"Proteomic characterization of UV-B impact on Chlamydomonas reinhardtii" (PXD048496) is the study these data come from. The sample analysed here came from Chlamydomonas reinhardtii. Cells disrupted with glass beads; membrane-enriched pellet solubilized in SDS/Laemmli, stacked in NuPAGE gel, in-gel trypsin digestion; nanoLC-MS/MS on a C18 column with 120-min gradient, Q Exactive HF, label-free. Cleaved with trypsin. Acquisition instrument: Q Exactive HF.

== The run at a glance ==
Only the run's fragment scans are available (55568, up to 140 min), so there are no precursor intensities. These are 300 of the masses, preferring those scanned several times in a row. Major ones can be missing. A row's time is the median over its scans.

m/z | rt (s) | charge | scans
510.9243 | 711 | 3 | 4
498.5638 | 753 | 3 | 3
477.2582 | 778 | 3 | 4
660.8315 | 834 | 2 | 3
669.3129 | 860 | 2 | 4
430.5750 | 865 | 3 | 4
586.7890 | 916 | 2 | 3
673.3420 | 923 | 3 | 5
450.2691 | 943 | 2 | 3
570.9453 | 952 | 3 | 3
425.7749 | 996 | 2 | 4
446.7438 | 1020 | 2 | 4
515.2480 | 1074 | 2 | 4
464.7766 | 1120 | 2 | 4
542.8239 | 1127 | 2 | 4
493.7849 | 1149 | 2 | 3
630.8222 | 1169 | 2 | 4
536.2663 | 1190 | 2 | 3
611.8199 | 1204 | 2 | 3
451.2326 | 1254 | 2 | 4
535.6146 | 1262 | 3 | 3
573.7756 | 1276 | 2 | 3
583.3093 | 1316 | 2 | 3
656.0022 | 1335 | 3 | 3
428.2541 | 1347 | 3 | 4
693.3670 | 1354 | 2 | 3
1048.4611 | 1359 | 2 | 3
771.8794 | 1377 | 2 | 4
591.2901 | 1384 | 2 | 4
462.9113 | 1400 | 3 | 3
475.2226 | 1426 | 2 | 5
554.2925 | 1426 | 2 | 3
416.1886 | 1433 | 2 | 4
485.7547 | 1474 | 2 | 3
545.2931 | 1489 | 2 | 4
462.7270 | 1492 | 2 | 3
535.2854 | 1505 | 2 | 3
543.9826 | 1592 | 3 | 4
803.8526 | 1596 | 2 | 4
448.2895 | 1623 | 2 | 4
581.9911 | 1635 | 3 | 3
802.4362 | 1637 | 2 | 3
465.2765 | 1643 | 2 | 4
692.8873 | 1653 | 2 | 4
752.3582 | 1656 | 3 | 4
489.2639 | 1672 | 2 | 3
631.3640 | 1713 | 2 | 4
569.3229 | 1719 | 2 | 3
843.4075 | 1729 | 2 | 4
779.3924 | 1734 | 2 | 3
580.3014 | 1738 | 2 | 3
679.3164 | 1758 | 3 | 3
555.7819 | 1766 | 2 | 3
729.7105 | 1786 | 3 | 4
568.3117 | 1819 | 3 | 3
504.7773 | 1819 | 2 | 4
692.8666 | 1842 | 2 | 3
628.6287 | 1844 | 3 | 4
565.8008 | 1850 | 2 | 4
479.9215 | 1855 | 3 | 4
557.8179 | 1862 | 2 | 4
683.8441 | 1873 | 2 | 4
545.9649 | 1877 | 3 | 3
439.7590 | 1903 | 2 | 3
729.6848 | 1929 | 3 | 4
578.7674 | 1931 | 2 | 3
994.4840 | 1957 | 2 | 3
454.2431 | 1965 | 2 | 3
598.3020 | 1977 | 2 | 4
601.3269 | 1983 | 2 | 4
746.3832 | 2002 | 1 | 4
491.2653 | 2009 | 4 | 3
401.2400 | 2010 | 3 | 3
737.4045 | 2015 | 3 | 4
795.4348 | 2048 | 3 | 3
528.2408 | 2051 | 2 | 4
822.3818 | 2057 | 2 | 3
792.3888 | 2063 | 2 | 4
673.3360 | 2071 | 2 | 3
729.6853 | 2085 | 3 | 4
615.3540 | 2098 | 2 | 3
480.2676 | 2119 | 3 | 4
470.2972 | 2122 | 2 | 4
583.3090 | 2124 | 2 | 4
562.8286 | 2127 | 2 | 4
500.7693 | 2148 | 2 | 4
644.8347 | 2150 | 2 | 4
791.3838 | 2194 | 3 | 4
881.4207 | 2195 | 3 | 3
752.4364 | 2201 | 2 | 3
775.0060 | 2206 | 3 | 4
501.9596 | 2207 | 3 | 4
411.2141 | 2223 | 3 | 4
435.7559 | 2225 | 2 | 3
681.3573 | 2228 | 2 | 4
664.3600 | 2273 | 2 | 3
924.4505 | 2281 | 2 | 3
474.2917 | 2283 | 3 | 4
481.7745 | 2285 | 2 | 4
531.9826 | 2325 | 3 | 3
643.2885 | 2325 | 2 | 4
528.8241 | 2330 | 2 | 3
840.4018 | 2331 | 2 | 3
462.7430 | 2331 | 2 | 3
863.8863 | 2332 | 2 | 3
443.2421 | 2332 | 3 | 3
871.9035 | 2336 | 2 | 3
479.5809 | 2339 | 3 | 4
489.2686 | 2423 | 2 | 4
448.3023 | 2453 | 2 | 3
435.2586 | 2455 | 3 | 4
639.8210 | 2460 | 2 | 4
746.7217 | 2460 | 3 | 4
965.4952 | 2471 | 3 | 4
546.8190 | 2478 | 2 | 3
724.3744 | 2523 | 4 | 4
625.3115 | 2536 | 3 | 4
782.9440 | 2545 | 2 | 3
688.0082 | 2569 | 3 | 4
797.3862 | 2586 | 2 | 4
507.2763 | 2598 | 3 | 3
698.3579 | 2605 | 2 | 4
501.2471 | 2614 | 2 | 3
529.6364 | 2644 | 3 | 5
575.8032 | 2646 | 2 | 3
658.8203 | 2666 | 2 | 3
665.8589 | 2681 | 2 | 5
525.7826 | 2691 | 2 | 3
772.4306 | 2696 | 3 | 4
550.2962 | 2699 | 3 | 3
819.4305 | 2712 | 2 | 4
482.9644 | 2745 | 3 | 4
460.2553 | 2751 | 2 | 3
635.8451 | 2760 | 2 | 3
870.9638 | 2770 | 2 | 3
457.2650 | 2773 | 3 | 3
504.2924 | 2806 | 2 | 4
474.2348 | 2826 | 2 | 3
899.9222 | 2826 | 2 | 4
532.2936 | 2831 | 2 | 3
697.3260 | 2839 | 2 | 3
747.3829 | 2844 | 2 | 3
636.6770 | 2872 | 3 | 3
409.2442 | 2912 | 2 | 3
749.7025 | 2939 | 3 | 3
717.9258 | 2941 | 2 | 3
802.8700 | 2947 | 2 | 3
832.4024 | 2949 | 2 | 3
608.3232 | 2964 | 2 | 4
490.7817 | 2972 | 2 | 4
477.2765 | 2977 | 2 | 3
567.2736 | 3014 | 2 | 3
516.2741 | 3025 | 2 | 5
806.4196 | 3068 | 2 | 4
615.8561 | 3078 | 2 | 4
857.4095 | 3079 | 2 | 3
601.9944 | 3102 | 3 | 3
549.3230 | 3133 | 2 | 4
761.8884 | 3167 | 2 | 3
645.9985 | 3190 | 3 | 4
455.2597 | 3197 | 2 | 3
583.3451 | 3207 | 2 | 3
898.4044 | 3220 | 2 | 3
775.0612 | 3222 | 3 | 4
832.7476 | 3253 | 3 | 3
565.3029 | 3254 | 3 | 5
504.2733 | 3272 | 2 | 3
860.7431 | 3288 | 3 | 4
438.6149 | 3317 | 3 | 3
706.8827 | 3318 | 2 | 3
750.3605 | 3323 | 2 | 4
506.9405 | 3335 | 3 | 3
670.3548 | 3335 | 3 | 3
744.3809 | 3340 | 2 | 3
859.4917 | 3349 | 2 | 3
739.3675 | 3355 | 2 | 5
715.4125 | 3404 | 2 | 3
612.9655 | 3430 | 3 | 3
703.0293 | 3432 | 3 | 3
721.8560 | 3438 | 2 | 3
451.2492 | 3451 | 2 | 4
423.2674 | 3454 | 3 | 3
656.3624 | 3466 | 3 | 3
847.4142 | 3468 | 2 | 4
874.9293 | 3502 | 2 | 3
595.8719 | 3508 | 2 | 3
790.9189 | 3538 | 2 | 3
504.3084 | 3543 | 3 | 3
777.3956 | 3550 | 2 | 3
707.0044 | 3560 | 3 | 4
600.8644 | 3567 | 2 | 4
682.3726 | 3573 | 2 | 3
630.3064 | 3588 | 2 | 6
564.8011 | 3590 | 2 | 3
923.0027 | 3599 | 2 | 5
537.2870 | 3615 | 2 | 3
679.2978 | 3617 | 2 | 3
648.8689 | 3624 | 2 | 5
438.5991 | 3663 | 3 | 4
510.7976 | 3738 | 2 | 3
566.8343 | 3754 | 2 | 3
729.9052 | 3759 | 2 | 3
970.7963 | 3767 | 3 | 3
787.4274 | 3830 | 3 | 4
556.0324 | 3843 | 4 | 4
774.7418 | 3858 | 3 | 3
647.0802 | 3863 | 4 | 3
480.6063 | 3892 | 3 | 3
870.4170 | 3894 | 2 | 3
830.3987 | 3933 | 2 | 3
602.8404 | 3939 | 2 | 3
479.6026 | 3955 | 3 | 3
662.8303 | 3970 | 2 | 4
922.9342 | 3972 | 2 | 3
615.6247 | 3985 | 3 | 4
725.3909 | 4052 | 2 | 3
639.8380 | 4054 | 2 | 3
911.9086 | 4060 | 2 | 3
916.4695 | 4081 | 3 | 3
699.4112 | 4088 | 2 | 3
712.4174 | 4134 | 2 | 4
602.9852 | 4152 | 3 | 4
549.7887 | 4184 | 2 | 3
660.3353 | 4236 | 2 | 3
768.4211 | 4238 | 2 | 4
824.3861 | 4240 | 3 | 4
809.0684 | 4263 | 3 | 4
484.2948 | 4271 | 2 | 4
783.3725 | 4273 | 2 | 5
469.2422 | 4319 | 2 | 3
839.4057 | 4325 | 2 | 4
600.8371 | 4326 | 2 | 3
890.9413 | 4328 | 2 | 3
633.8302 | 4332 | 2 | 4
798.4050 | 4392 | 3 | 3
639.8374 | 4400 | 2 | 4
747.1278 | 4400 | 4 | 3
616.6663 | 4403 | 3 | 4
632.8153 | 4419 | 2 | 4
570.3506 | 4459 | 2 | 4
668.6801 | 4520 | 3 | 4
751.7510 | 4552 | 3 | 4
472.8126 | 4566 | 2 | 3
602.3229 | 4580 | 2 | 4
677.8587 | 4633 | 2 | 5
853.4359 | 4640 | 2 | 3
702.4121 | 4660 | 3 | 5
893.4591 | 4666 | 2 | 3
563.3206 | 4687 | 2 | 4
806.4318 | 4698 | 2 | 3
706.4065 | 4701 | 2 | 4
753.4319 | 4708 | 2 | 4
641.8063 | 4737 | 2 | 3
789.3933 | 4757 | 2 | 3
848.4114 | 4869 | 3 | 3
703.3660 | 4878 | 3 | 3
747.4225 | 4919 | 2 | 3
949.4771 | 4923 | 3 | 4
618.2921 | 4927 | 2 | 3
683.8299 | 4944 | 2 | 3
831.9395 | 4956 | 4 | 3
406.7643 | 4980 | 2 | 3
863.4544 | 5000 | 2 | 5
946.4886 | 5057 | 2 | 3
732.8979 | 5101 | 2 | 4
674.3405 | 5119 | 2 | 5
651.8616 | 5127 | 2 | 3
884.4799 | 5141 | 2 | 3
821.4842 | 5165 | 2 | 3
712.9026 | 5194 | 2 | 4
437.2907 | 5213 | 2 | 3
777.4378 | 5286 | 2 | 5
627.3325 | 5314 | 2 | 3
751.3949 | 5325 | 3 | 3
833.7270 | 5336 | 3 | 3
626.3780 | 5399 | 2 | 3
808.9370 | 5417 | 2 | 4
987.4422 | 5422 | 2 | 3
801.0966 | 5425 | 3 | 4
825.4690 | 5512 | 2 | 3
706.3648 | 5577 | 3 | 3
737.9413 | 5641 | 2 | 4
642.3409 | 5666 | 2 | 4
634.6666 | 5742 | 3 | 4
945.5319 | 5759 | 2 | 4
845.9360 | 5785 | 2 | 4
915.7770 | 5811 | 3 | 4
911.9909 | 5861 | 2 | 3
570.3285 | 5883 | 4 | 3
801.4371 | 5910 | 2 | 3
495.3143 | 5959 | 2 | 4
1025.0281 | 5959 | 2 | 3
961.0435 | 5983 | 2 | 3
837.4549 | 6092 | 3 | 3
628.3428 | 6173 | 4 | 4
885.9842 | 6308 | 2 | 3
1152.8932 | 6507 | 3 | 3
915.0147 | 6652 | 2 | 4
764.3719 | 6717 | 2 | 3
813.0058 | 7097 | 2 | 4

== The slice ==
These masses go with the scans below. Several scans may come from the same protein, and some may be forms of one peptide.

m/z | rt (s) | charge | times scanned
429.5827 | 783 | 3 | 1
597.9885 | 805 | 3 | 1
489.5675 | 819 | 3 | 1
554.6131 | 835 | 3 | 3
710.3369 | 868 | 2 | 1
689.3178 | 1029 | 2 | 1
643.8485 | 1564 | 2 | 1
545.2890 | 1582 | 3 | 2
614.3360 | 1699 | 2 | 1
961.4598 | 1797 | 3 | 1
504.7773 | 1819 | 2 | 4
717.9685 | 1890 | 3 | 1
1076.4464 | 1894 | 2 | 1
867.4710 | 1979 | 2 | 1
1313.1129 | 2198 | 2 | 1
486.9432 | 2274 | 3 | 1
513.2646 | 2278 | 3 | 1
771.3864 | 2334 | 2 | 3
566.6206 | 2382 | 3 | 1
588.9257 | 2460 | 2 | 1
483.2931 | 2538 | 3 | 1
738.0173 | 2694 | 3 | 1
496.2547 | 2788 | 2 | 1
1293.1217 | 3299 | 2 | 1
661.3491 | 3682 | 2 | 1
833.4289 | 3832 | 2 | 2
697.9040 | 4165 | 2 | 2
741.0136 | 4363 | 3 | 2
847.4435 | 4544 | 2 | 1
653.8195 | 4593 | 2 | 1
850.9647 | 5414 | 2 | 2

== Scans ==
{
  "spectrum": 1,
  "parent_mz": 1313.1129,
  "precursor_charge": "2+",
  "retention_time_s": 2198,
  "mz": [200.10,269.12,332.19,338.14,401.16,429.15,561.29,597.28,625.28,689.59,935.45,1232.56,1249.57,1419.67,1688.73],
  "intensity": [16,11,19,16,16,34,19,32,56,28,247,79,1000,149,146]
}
Putative peptide: AQLPGNC[+57.0215]PVGPDGLPGC[+57.0215]PYNTQAGGK (confidence 60%); another sequence or form (confidence 40%)
From: FAS1 domain-containing protein (CHLRE_09g394200v5, A0A2K3DDA0), if the peptide is right
Peak identities: 332.19 is y4; 561.29 is y6; 935.45 is y9; 1249.57 is y12; 1419.67 is y14; 200.10 is b2; 269.12 is int. PGN; 429.15 is int. PGNC[+57.0215]; 625.28 is int. PGNC[+57.0215]PV

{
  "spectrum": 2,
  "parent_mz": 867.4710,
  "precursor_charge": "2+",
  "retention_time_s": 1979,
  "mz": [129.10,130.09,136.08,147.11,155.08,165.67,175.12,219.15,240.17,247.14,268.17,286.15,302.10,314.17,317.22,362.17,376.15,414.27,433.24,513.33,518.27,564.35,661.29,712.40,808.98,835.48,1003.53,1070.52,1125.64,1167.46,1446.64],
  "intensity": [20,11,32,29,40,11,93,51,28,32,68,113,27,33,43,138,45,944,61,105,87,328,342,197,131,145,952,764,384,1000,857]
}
Putative peptide: unknown

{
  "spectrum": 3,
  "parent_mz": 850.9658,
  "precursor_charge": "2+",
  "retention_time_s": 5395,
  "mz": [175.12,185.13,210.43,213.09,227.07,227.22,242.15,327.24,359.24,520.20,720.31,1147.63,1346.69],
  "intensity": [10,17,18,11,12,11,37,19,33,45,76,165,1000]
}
Putative peptide: LAGLPDTAIFEVDLAR (confidence 90%)
From: NAD(P)-binding domain-containing protein (CHLRE_06g279850v5, A0A2K3DPM9)
Peak identities: 175.12 is y1; 359.24 is y3; 1346.69 is y12; 185.13 is b2; 242.15 is b3; 213.09 is int. PD

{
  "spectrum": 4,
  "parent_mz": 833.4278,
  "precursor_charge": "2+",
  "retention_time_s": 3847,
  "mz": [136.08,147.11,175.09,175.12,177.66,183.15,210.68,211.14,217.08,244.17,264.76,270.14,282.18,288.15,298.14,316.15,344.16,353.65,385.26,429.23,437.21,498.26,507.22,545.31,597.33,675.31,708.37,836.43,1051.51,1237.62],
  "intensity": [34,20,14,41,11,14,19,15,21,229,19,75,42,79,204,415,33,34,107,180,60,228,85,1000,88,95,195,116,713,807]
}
Putative peptide: [+27.9949]-TSVISVSQQYPGFPK (confidence 85%); another sequence or form (confidence 15%)
From: FAS1 domain-containing protein (CHLRE_09g394200v5, A0A2K3DDA0)
Peak identities: 147.11 is y1; 244.17 is y2; 545.31 is y5; 708.37 is y6; 836.43 is y7; 1237.62 is y11; 217.08 is b2; 316.15 is b3; 429.23 is b4; 298.14 is b3-18; 498.26 is b5-18; 597.33 is b6-18; 288.15 is a3; 344.16 is int. SQQ; 507.22 is int. SQQY; 136.08 is imm(Y)

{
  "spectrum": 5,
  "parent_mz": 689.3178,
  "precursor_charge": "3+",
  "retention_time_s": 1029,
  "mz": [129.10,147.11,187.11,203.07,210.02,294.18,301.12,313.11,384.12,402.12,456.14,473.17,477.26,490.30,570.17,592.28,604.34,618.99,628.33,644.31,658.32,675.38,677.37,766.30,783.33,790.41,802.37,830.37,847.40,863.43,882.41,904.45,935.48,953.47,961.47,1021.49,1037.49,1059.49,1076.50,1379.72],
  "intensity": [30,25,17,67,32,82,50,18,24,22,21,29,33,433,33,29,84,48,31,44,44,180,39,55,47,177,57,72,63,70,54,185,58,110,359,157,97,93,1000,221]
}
Putative peptide: no reliable match

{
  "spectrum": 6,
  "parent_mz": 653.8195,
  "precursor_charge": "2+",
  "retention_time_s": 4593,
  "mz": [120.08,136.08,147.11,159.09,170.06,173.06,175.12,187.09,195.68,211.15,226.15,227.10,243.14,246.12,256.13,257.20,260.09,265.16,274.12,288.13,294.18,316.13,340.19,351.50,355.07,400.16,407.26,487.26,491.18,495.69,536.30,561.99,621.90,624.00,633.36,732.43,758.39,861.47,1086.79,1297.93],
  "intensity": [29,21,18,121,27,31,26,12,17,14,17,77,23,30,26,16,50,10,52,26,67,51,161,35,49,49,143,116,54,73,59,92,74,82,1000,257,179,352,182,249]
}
Putative peptide: DGSWEVPELFK (confidence 99%)
From: Phosphoribosylformylglycinamidine cyclo-ligase (CHLRE_07g318750v5, A8I6R4)
Peak identities: 147.11 is y1; 294.18 is y2; 407.26 is y3; 536.30 is y4; 633.36 is y5; 732.43 is y6; 861.47 is y7; 173.06 is b2; 260.09 is b3; 227.10 is int. PE; 246.12 is int. SW-28; 274.12 is int. SW; 288.13 is int. WE-28; 316.13 is int. WE; 340.19 is int. PEL; 487.26 is int. PELF; 120.08 is imm(F); 159.09 is imm(W)

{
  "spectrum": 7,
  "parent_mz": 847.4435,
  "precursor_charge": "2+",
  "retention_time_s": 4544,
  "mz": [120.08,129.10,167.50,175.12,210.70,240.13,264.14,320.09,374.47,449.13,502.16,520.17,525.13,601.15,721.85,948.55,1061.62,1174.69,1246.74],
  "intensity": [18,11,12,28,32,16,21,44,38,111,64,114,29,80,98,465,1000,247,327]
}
Putative peptide: [+27.9949]-SM[+15.9949]GEALITPTVIYVR (confidence 40%); another sequence or form (confidence 60%)
From: Phosphoribosylformylglycinamidine cyclo-ligase (CHLRE_07g318750v5, A8I6R4), if the peptide is right
Peak identities: 175.12 is y1; 948.55 is y8; 1061.62 is y9; 320.09 is b3; 449.13 is b4; 520.17 is b5; 502.16 is b5-18

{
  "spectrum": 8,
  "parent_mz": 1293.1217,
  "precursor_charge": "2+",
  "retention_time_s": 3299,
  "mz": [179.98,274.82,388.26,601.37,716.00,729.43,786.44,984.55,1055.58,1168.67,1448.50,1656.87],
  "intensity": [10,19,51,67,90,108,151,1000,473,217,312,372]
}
Putative peptide: IAFSGTPM[+15.9949]SYADC[+57.0215]IAPTGGANVVAAK (confidence 90%)
From: FAS1 domain-containing protein (CHLRE_09g394200v5, A0A2K3DDA0)
Peak identities: 388.26 is y4; 601.37 is y6; 729.43 is y8; 786.44 is y9; 984.55 is y11; 1055.58 is y12; 1168.67 is y13

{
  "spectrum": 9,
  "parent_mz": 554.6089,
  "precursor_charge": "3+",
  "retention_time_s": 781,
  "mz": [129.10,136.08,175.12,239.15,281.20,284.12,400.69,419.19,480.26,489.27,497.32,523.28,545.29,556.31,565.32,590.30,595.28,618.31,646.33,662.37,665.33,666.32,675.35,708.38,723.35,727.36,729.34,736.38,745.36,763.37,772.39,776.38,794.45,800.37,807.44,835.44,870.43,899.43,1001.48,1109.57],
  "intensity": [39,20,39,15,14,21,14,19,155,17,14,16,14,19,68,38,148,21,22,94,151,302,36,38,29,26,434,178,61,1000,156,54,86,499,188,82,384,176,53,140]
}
Putative peptide: VRPM[+15.9949]GGDAVPADYAAR (confidence 90%)
From: Phosphotyrosine protein phosphatase I domain-containing protein (CHLRE_14g632767v5, A0A2K3CYU2)
Peak identities: 175.12 is y1; 480.26 is y4; 595.28 is y5; 666.32 is y6; 763.37 is y7; 729.34 is b7; 800.37 is b8; 400.69 is b8^2+; 899.43 is b9; 745.36 is y7-18; 239.15 is b2-17; 736.38 is b8-64; 835.44 is b9-64; 284.12 is int. PAD; 136.08 is imm(Y)

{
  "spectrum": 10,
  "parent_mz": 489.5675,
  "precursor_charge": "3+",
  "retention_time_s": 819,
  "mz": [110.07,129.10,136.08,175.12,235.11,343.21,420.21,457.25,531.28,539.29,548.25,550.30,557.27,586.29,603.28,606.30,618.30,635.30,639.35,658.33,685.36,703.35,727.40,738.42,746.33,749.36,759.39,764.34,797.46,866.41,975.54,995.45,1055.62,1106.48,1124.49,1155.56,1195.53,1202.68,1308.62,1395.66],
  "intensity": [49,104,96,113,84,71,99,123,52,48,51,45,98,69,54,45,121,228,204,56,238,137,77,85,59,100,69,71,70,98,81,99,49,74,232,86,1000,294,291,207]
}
Putative peptide: ASLAEEYENERR (confidence 99%)
From: SAM domain-containing protein (CHLRE_16g687182v5, A0A2K3CW56)
Peak identities: 175.12 is y1; 703.35 is y5; 866.41 is y6; 995.45 is y7; 1124.49 is y8; 1195.53 is y9; 1308.62 is y10; 1395.66 is y11; 764.34 is b7; 557.27 is y4-17; 1106.48 is y8-18; 746.33 is b7-18; 136.08 is imm(Y)

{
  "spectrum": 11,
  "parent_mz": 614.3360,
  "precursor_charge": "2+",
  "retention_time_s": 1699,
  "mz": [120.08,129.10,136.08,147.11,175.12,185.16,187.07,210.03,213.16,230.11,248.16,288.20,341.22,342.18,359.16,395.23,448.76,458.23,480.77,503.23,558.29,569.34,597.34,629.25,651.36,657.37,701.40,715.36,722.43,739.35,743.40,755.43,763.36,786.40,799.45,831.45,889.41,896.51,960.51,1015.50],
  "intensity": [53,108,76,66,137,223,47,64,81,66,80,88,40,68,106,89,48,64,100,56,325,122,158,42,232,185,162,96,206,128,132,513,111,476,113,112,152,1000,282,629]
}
Putative peptide: LVTQEVYFTK (confidence 99%)
From: Pherophorin domain-containing protein (CHLRE_02g095150v5, A0A2K3E1Y4)
Peak identities: 147.11 is y1; 248.16 is y2; 395.23 is y3; 558.29 is y4; 786.40 is y6; 1015.50 is y8; 213.16 is b2; 129.10 is y1-18; 185.16 is a2; 359.16 is int. TQE; 458.23 is int. VTQE; 120.08 is imm(F); 136.08 is imm(Y)

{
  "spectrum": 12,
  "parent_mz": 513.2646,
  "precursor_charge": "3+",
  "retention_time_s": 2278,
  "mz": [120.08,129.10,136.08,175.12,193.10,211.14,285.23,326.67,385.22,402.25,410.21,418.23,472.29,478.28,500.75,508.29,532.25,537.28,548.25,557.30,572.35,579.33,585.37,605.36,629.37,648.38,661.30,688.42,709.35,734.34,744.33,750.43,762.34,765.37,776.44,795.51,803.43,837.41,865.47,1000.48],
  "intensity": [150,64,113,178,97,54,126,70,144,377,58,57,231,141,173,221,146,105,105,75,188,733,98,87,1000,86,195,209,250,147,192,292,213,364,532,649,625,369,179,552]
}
Putative peptide: RLDM[+15.9949]ETFGGLGGLR (confidence 99%)
From: DFDF domain-containing protein (CHLRE_08g378000v5, A0A2K3DHU8)
Peak identities: 175.12 is y1; 402.25 is y4; 572.35 is y6; 629.37 is y7; 776.44 is y8; 385.22 is b3; 532.25 is b4; 661.30 is b5; 762.34 is b6; 744.33 is b6-18; 734.34 is a6; 120.08 is imm(F)

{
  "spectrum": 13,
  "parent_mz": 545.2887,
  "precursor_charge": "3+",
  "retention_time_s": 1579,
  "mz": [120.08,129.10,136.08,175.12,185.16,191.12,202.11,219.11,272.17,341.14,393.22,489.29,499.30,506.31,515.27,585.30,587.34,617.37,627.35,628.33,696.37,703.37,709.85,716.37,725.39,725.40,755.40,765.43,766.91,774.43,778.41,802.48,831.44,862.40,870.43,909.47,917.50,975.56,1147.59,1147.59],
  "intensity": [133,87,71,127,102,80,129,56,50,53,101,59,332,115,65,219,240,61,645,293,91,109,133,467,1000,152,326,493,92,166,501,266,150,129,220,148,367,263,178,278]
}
Putative peptide: GVVHITGGGMPENIPR (confidence 99%)
From: Phosphoribosylformylglycinamidine cyclo-ligase (CHLRE_07g318750v5, A8I6R4)
Peak identities: 175.12 is y1; 272.17 is y2; 499.30 is y4; 628.33 is y5; 725.39 is y6; 393.22 is b4; 506.31 is b5; 778.41 is b9; 909.47 is b10; 129.10 is a2; 341.14 is int. PEN

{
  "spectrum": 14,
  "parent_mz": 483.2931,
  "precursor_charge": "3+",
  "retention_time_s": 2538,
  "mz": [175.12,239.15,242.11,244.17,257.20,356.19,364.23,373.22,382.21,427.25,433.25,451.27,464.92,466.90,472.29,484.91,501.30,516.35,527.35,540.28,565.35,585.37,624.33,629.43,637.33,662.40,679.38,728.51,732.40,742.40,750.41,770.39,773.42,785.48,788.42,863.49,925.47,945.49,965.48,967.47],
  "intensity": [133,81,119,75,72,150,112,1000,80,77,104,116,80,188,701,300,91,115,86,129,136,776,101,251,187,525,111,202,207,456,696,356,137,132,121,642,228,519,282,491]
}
Putative peptide: ILHSIN[+0.9840]ALLVPTR (confidence 98%)
From: FAS1 domain-containing protein (CHLRE_09g394200v5, A0A2K3DDA0)
Peak identities: 175.12 is y1; 373.22 is y3; 472.29 is y4; 585.37 is y5; 364.23 is b3; 451.27 is b4; 679.38 is b6; 750.41 is b7; 863.49 is b8; 356.19 is y3-17; 433.25 is b4-18; 732.40 is b7-18

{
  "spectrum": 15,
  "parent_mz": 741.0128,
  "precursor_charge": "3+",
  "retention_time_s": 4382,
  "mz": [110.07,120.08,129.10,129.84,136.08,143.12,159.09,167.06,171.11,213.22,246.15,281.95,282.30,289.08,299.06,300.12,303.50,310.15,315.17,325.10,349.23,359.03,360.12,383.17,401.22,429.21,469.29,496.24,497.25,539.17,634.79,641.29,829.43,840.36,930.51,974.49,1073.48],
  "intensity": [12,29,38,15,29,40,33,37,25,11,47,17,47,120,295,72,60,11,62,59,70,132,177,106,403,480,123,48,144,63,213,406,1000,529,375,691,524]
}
Putative peptide: [-17.0265]-QFGIIVM[+15.9949]TTSAGIM[+15.9949]DHEEAR (confidence 90%)
From: Uncharacterized protein (CHLRE_05g234637v5, A8JE07)
Peak identities: 246.15 is y2; 641.29 is y5; 1073.48 is y9; 840.36 is y15^2+; 429.21 is b4; 110.07 is imm(H); 120.08 is imm(F)

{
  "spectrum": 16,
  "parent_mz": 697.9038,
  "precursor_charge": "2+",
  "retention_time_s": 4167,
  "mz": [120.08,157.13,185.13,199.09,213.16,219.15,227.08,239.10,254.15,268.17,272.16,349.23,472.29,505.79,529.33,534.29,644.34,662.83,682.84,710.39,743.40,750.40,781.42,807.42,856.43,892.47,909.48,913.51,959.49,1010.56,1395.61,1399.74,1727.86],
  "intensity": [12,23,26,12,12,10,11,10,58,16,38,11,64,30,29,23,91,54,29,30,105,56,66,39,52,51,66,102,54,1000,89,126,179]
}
Putative peptide: no confident match

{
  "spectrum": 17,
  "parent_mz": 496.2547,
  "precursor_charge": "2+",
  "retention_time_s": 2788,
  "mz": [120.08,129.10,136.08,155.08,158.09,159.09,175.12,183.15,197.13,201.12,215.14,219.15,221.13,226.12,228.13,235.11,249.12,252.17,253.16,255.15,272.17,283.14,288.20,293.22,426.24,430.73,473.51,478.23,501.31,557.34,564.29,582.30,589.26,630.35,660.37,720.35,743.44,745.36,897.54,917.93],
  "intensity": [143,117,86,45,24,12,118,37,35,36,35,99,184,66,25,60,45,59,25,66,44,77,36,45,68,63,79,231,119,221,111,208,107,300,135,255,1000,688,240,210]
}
Putative peptide: VFYFYPR (confidence 95%)
From: NFACT RNA-binding domain-containing protein (CHLRE_06g275300v5, A8HVC8)
Peak identities: 175.12 is y1; 272.17 is y2; 582.30 is y4; 745.36 is y5; 720.35 is b5; 158.09 is y1-17; 255.15 is y2-17; 283.14 is y4-17^2+; 219.15 is a2; 120.08 is imm(F); 136.08 is imm(Y)

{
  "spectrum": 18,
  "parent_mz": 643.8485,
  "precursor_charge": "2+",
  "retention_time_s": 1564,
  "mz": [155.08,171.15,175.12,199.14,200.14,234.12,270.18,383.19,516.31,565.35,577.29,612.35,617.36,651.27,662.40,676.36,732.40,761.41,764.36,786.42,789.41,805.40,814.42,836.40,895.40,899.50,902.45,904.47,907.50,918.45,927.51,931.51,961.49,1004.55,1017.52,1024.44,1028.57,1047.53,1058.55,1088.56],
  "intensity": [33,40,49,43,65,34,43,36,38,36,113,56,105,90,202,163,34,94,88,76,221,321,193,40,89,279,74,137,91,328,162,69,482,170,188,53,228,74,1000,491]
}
Putative peptide: VVAVEGDTIEVR (confidence 99%)
From: signal peptidase I (CHLRE_07g344350v5, A0A2K3DKT7)
Peak identities: 175.12 is y1; 617.36 is y5; 789.41 is y7; 918.45 is y8; 1017.52 is y9; 1088.56 is y10; 199.14 is b2; 270.18 is b3; 171.15 is a2

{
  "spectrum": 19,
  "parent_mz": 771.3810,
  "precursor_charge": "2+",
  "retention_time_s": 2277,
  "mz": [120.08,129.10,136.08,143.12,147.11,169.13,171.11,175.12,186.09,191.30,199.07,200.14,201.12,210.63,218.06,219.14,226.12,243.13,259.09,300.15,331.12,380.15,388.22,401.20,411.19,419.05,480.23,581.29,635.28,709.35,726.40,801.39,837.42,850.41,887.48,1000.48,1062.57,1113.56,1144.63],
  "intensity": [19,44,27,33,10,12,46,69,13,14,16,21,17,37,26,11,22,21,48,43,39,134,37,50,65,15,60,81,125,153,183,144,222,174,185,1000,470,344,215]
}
Putative peptide: GLEELYQQYKDR (confidence 99%)
From: Glutathione peroxidase-like peroxiredoxin GPX5 (GPX5, O22448)
Peak identities: 175.12 is y1; 837.42 is y6; 1000.48 is y7; 1113.56 is y8; 171.11 is b2; 300.15 is b3; 143.12 is a2; 243.13 is int. LE; 259.09 is int. EE; 136.08 is imm(Y)

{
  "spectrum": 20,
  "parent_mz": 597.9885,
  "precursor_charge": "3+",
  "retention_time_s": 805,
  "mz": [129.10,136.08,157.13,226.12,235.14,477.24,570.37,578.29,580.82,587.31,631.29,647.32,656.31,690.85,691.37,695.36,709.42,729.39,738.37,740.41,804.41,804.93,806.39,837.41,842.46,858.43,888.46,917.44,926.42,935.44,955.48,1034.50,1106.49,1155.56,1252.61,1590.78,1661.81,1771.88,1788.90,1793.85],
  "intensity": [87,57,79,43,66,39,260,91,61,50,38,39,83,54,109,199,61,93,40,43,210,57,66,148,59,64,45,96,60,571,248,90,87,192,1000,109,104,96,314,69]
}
Putative peptide: AILNKPDSDEGLTYKK (confidence 90%)
From: Phosphoribosylformylglycinamidine cyclo-ligase (CHLRE_07g318750v5, A8I6R4)
Peak identities: 709.42 is y6; 477.24 is y8^2+; 1155.56 is y10; 578.29 is y10^2+; 1252.61 is y11; 690.85 is y12^2+; 804.41 is y14^2+; 129.10 is y1-18; 1590.78 is y14-17; 157.13 is a2; 136.08 is imm(Y)

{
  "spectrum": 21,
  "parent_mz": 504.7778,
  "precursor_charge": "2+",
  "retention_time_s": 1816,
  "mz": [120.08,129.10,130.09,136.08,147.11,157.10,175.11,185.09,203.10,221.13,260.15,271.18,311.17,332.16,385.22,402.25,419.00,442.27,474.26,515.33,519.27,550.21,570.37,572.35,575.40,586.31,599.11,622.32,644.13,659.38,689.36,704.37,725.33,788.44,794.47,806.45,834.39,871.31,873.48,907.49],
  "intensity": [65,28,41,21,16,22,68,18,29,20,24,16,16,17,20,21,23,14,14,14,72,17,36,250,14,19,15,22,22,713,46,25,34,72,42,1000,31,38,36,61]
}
Putative peptide: TTFSGLNIR (confidence 99%)
From: FAS1 domain-containing protein (CHLRE_09g394200v5, A0A2K3DDA0)
Peak identities: 402.25 is y3; 515.33 is y4; 572.35 is y5; 659.38 is y6; 806.45 is y7; 907.49 is y8; 203.10 is b2; 271.18 is y2-17; 385.22 is y3-17; 788.44 is y7-18; 185.09 is b2-18; 332.16 is b3-18; 120.08 is imm(F)

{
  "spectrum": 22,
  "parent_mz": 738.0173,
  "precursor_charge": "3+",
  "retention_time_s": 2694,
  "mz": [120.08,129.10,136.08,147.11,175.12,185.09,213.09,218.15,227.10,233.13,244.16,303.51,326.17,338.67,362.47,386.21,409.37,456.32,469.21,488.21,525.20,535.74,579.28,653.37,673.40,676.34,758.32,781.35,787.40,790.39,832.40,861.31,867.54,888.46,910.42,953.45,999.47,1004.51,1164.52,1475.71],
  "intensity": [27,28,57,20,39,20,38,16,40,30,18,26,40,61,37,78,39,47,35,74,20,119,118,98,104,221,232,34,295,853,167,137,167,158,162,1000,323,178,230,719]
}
Putative peptide: FKGEPEVPDPYYGGPAGFER (confidence 90%)
From: Phosphotyrosine protein phosphatase I domain-containing protein (CHLRE_14g632767v5, A0A2K3CYU2)
Peak identities: 175.12 is y1; 579.28 is y5; 676.34 is y6; 338.67 is y6^2+; 790.39 is y8; 953.45 is y9; 787.40 is b7; 999.47 is b9; 185.09 is int. PD-28; 213.09 is int. PD; 227.10 is int. EP; 326.17 is int. PEV; 120.08 is imm(F); 136.08 is imm(Y)

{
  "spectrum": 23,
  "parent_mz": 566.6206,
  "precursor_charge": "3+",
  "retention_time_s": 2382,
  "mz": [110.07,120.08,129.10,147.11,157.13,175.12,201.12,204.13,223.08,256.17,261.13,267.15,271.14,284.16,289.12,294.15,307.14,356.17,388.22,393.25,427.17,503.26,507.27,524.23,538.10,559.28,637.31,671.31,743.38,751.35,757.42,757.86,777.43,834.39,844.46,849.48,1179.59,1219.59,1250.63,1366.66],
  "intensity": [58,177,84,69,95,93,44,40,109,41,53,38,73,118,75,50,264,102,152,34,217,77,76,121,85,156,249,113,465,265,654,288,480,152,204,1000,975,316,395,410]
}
Putative peptide: LAFFDRPYQGPVC[+57.0215]K (confidence 85%); another sequence or form (confidence 15%)
From: Pherophorin domain-containing protein (CHLRE_02g095150v5, A0A2K3E1Y4)
Peak identities: 147.11 is y1; 307.14 is y2; 503.26 is y4; 1219.59 is y10; 1366.66 is y11; 129.10 is y1-18; 671.31 is y6-17; 157.13 is a2; 120.08 is imm(F)

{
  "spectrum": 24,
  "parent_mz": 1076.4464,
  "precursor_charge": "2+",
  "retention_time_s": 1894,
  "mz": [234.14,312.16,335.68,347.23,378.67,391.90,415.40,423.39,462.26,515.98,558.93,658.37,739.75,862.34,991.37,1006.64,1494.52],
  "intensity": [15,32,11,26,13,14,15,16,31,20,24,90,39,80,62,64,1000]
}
Putative peptide: C[+39.9949]TC[+57.0215]RPGFENNC[+57.0215]DPVDISK (confidence 35%); another sequence or form (confidence 65%)
From: Pherophorin domain-containing protein (CHLRE_02g095150v5, A0A2K3E1Y4), if the peptide is right
Peak identities: 234.14 is y2; 347.23 is y3; 462.26 is y4; 658.37 is y6; 862.34 is b7; 991.37 is b8; 1494.52 is b12; 312.16 is int. DPV

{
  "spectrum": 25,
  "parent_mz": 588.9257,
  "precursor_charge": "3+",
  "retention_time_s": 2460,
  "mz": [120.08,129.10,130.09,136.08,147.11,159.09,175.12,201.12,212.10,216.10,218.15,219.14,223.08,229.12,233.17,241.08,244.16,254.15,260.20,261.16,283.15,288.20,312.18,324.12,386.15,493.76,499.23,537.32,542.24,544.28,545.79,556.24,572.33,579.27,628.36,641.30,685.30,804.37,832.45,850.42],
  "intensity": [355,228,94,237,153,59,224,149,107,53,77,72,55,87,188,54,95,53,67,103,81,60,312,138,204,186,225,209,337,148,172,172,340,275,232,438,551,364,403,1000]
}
Putative peptide: [+27.9949]-HGYIGEFEYVDDHR (confidence 85%); another sequence or form (confidence 15%)
From: Uncharacterized protein (CHLRE_05g234637v5, A8JE07)
Peak identities: 175.12 is y1; 312.18 is y2; 542.24 is y4; 641.30 is y5; 804.37 is y6; 223.08 is b2; 386.15 is b3; 499.23 is b4; 685.30 is b6; 120.08 is imm(F); 136.08 is imm(Y)

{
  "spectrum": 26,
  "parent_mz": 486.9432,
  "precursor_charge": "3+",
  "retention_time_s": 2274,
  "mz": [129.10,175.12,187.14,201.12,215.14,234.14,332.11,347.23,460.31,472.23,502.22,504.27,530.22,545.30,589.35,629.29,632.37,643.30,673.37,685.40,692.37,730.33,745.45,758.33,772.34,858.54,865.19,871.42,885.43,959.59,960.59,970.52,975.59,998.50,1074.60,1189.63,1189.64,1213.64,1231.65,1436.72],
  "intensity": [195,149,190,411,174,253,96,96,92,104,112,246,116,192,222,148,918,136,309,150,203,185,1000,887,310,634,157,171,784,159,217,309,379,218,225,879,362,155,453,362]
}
Putative peptide: LGVDDTLIKETVR (confidence 99%)
From: NAD(P)-binding domain-containing protein (CHLRE_06g279850v5, A0A2K3DPM9)
Peak identities: 175.12 is y1; 504.27 is y4; 632.37 is y5; 745.45 is y6; 858.54 is y7; 959.59 is y8; 1074.60 is y9; 1189.64 is y10; 673.37 is y12^2+; 332.11 is int. DDT

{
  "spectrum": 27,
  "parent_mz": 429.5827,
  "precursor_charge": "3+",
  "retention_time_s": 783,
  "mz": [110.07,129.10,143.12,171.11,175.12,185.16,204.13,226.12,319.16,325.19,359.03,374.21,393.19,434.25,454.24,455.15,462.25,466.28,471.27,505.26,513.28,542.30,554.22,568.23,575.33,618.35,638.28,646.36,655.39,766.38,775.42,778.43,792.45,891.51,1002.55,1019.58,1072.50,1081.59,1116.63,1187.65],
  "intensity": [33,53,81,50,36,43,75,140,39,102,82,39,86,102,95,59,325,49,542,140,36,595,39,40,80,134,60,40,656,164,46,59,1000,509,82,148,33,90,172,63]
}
Putative peptide: VAPQVHIAPAQR (confidence 99%)
From: DFDF domain-containing protein (CHLRE_08g378000v5, A0A2K3DHU8)
Peak identities: 175.12 is y1; 374.21 is y3; 471.27 is y4; 542.30 is y5; 655.39 is y6; 792.45 is y7; 891.51 is y8; 1019.58 is y9; 1116.63 is y10; 171.11 is b2; 454.24 is y4-17; 775.42 is y7-17; 1002.55 is y9-17; 143.12 is a2; 226.12 is int. PQ; 325.19 is int. PQV; 462.25 is int. PQVH; 575.33 is int. PQVHI; 646.36 is int. PQVHIA; 110.07 is imm(H)

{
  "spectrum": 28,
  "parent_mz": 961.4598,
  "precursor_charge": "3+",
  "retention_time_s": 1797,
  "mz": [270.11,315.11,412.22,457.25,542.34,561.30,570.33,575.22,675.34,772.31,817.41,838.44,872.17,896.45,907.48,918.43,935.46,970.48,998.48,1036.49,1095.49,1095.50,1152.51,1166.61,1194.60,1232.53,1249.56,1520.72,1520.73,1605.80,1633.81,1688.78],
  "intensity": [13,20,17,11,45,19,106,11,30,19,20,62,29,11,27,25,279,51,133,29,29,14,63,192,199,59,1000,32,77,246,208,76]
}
Putative peptide: TRAQLPGNC[+57.0215]PVGPDGLPGC[+57.0215]PYNTQAGGK (confidence 90%)
From: FAS1 domain-containing protein (CHLRE_09g394200v5, A0A2K3DDA0)
Peak identities: 561.30 is y6; 675.34 is y7; 935.46 is y9; 1095.49 is y10; 1152.51 is y11; 1249.56 is y12; 1688.78 is y17; 457.25 is b4; 570.33 is b5; 838.44 is b8; 998.48 is b9; 1194.60 is b11; 1520.72 is b15; 1633.81 is b16; 817.41 is b16^2+; 918.43 is y9-17; 1232.53 is y12-17; 1095.50 is b21-18^2+; 542.34 is a5; 970.48 is a9; 1166.61 is a11; 270.11 is int. GPD; 315.11 is int. PGC[+57.0215]; 575.22 is int. PGC[+57.0215]PY

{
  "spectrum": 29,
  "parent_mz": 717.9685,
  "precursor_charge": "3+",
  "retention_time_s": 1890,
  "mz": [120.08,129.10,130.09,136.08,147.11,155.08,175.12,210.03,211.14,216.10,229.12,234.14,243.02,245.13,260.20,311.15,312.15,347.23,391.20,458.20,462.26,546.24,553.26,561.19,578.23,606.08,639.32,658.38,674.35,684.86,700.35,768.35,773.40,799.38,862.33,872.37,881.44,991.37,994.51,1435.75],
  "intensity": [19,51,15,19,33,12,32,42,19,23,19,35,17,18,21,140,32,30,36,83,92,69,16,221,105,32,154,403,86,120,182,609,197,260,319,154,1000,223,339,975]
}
Putative peptide: C[+39.9949]TC[+57.0215]RPGFENNC[+57.0215]DPVDISK (confidence 70%); another sequence or form (confidence 30%)
From: Pherophorin domain-containing protein (CHLRE_02g095150v5, A0A2K3E1Y4), if the peptide is right
Peak identities: 147.11 is y1; 234.14 is y2; 347.23 is y3; 462.26 is y4; 658.38 is y6; 773.40 is y7; 561.19 is b4; 862.33 is b7; 991.37 is b8; 129.10 is y1-18; 130.09 is y1-17; 312.15 is int. DPV; 120.08 is imm(F)

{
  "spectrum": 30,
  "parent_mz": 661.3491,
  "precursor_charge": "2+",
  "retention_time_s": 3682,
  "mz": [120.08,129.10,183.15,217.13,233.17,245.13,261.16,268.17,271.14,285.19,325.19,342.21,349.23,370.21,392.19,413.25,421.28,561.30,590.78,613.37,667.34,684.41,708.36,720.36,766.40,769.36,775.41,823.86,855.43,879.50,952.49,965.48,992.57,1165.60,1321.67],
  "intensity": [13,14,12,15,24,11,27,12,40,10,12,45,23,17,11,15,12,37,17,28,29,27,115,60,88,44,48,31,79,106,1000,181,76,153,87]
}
Putative peptide: GVGGVPFFTVEGR (confidence 99%)
From: DSBA-like thioredoxin domain-containing protein (CHLRE_12g553700v5, A0A2K3D5Y7)
Peak identities: 561.30 is y5; 708.36 is y6; 855.43 is y7; 952.49 is y8; 1165.60 is y11; 271.14 is b4; 370.21 is b5; 129.10 is a2; 342.21 is a5; 217.13 is int. PF-28; 245.13 is int. PF; 120.08 is imm(F)

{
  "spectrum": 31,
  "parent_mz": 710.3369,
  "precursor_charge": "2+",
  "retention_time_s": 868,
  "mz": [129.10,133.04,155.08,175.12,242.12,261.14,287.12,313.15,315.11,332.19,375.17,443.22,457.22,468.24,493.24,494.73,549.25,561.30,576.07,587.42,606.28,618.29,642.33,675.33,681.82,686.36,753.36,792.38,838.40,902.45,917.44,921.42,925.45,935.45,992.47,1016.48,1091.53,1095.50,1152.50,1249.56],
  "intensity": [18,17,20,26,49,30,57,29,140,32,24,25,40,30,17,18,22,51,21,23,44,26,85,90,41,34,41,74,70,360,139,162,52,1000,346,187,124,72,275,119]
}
Against scan 28, the neutral mass is about 1462.70 Da lighter. Recurring here: that scan's y6, y7, y9, y10, y11 and y12.
Putative peptide: GLPGC[+57.0215]PYNTQAGGK (confidence 99%)
From: FAS1 domain-containing protein (CHLRE_09g394200v5, A0A2K3DDA0)
Peak identities: 332.19 is y4; 561.30 is y6; 675.33 is y7; 838.40 is y8; 935.45 is y9; 468.24 is y9^2+; 1095.50 is y10; 1152.50 is y11; 1249.56 is y12; 681.82 is y13^2+; 129.10 is y1-18; 443.22 is y5-17; 917.44 is y9-18; 155.08 is int. PG; 315.11 is int. PGC[+57.0215]; 375.17 is int. PYN; 133.04 is imm(C(cam))

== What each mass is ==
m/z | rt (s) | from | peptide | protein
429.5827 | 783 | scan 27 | VAPQVHIAPAQR | DFDF domain-containing protein (A0A2K3DHU8)
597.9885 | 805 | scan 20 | AILNKPDSDEGLTYKK | Phosphoribosylformylglycinamidine cyclo-ligase (A8I6R4)
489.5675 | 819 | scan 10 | ASLAEEYENERR | SAM domain-containing protein (A0A2K3CW56)
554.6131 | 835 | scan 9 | VRPM[+15.9949]GGDAVPADYAAR | Phosphotyrosine protein phosphatase I domain-containing protein (A0A2K3CYU2)
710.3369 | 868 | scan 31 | GLPGC[+57.0215]PYNTQAGGK | FAS1 domain-containing protein (A0A2K3DDA0)
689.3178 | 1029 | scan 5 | unlabelled | -
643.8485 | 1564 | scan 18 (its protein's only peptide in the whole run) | VVAVEGDTIEVR | signal peptidase I (A0A2K3DKT7) (rests on one peptide)
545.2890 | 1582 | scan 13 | GVVHITGGGMPENIPR | Phosphoribosylformylglycinamidine cyclo-ligase (A8I6R4)
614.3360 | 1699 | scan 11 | LVTQEVYFTK | Pherophorin domain-containing protein (A0A2K3E1Y4)
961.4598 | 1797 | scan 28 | TRAQLPGNC[+57.0215]PVGPDGLPGC[+57.0215]PYNTQAGGK | FAS1 domain-containing protein (A0A2K3DDA0)
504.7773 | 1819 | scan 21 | TTFSGLNIR | FAS1 domain-containing protein (A0A2K3DDA0)
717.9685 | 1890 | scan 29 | C[+39.9949]TC[+57.0215]RPGFENNC[+57.0215]DPVDISK (uncertain) | Pherophorin domain-containing protein (A0A2K3E1Y4), if the peptide is right
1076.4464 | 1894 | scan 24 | C[+39.9949]TC[+57.0215]RPGFENNC[+57.0215]DPVDISK (only a guess) | Pherophorin domain-containing protein (A0A2K3E1Y4), if the peptide is right
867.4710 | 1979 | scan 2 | unlabelled | -
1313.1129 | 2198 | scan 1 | AQLPGNC[+57.0215]PVGPDGLPGC[+57.0215]PYNTQAGGK (uncertain) | FAS1 domain-containing protein (A0A2K3DDA0), if the peptide is right
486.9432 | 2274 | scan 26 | LGVDDTLIKETVR | NAD(P)-binding domain-containing protein (A0A2K3DPM9)
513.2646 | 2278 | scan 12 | RLDM[+15.9949]ETFGGLGGLR | DFDF domain-containing protein (A0A2K3DHU8)
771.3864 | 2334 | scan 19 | GLEELYQQYKDR | GPX5
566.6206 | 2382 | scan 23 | LAFFDRPYQGPVC[+57.0215]K | Pherophorin domain-containing protein (A0A2K3E1Y4)
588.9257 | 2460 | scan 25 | [+27.9949]-HGYIGEFEYVDDHR | Uncharacterized protein (A8JE07)
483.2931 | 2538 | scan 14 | ILHSIN[+0.9840]ALLVPTR | FAS1 domain-containing protein (A0A2K3DDA0)
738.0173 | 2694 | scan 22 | FKGEPEVPDPYYGGPAGFER | Phosphotyrosine protein phosphatase I domain-containing protein (A0A2K3CYU2)
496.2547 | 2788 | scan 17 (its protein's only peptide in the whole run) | VFYFYPR | NFACT RNA-binding domain-containing protein (A8HVC8) (rests on one peptide)
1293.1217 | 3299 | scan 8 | IAFSGTPM[+15.9949]SYADC[+57.0215]IAPTGGANVVAAK | FAS1 domain-containing protein (A0A2K3DDA0)
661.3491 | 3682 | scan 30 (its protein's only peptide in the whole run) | GVGGVPFFTVEGR | DSBA-like thioredoxin domain-containing protein (A0A2K3D5Y7) (rests on one peptide)
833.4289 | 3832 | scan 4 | [+27.9949]-TSVISVSQQYPGFPK | FAS1 domain-containing protein (A0A2K3DDA0)
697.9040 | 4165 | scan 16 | unlabelled | -
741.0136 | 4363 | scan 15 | [-17.0265]-QFGIIVM[+15.9949]TTSAGIM[+15.9949]DHEEAR | Uncharacterized protein (A8JE07)
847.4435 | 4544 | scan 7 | [+27.9949]-SM[+15.9949]GEALITPTVIYVR (only a guess) | Phosphoribosylformylglycinamidine cyclo-ligase (A8I6R4), if the peptide is right
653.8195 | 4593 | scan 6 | DGSWEVPELFK | Phosphoribosylformylglycinamidine cyclo-ligase (A8I6R4)
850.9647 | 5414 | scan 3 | LAGLPDTAIFEVDLAR | NAD(P)-binding domain-containing protein (A0A2K3DPM9)

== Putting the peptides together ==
- Scans 3 and 26: 2 peptides of NAD(P)-binding domain-containing protein (CHLRE_06g279850v5, A0A2K3DPM9). These scans cover residues 42-57 and 198-210 of its 271 residues.
- Scans 4, 8, 14, 21, 28 and 31: 6 peptides of FAS1 domain-containing protein (CHLRE_09g394200v5, A0A2K3DDA0). These scans cover residues 76-84, 123-150, 201-213, 1000-1014 and 1332-1357 of its 1496 residues. Scan 1 may belong here too.
- Scans 6, 13 and 20: 3 peptides of Phosphoribosylformylglycinamidine cyclo-ligase (CHLRE_07g318750v5, A8I6R4). These scans cover residues 40-55, 279-294 and 306-316 of its 373 residues. Scan 7 may belong here too.
- Scans 9 and 22: 2 peptides of Phosphotyrosine protein phosphatase I domain-containing protein (CHLRE_14g632767v5, A0A2K3CYU2). These scans cover residues 212-227 and 238-257 of its 279 residues.
- Scans 11 and 23: 2 peptides of Pherophorin domain-containing protein (CHLRE_02g095150v5, A0A2K3E1Y4). These scans cover residues 750-763 and 1058-1067 of its 1094 residues. Scans 24 and 29 may belong here too.
- Scans 12 and 27: 2 peptides of DFDF domain-containing protein (CHLRE_08g378000v5, A0A2K3DHU8). These scans cover residues 155-166 and 344-357 of its 423 residues.
- Scans 15 and 25: 2 peptides of Uncharacterized protein (CHLRE_05g234637v5, A8JE07). These scans cover residues 44-57 and 98-117 of its 130 residues.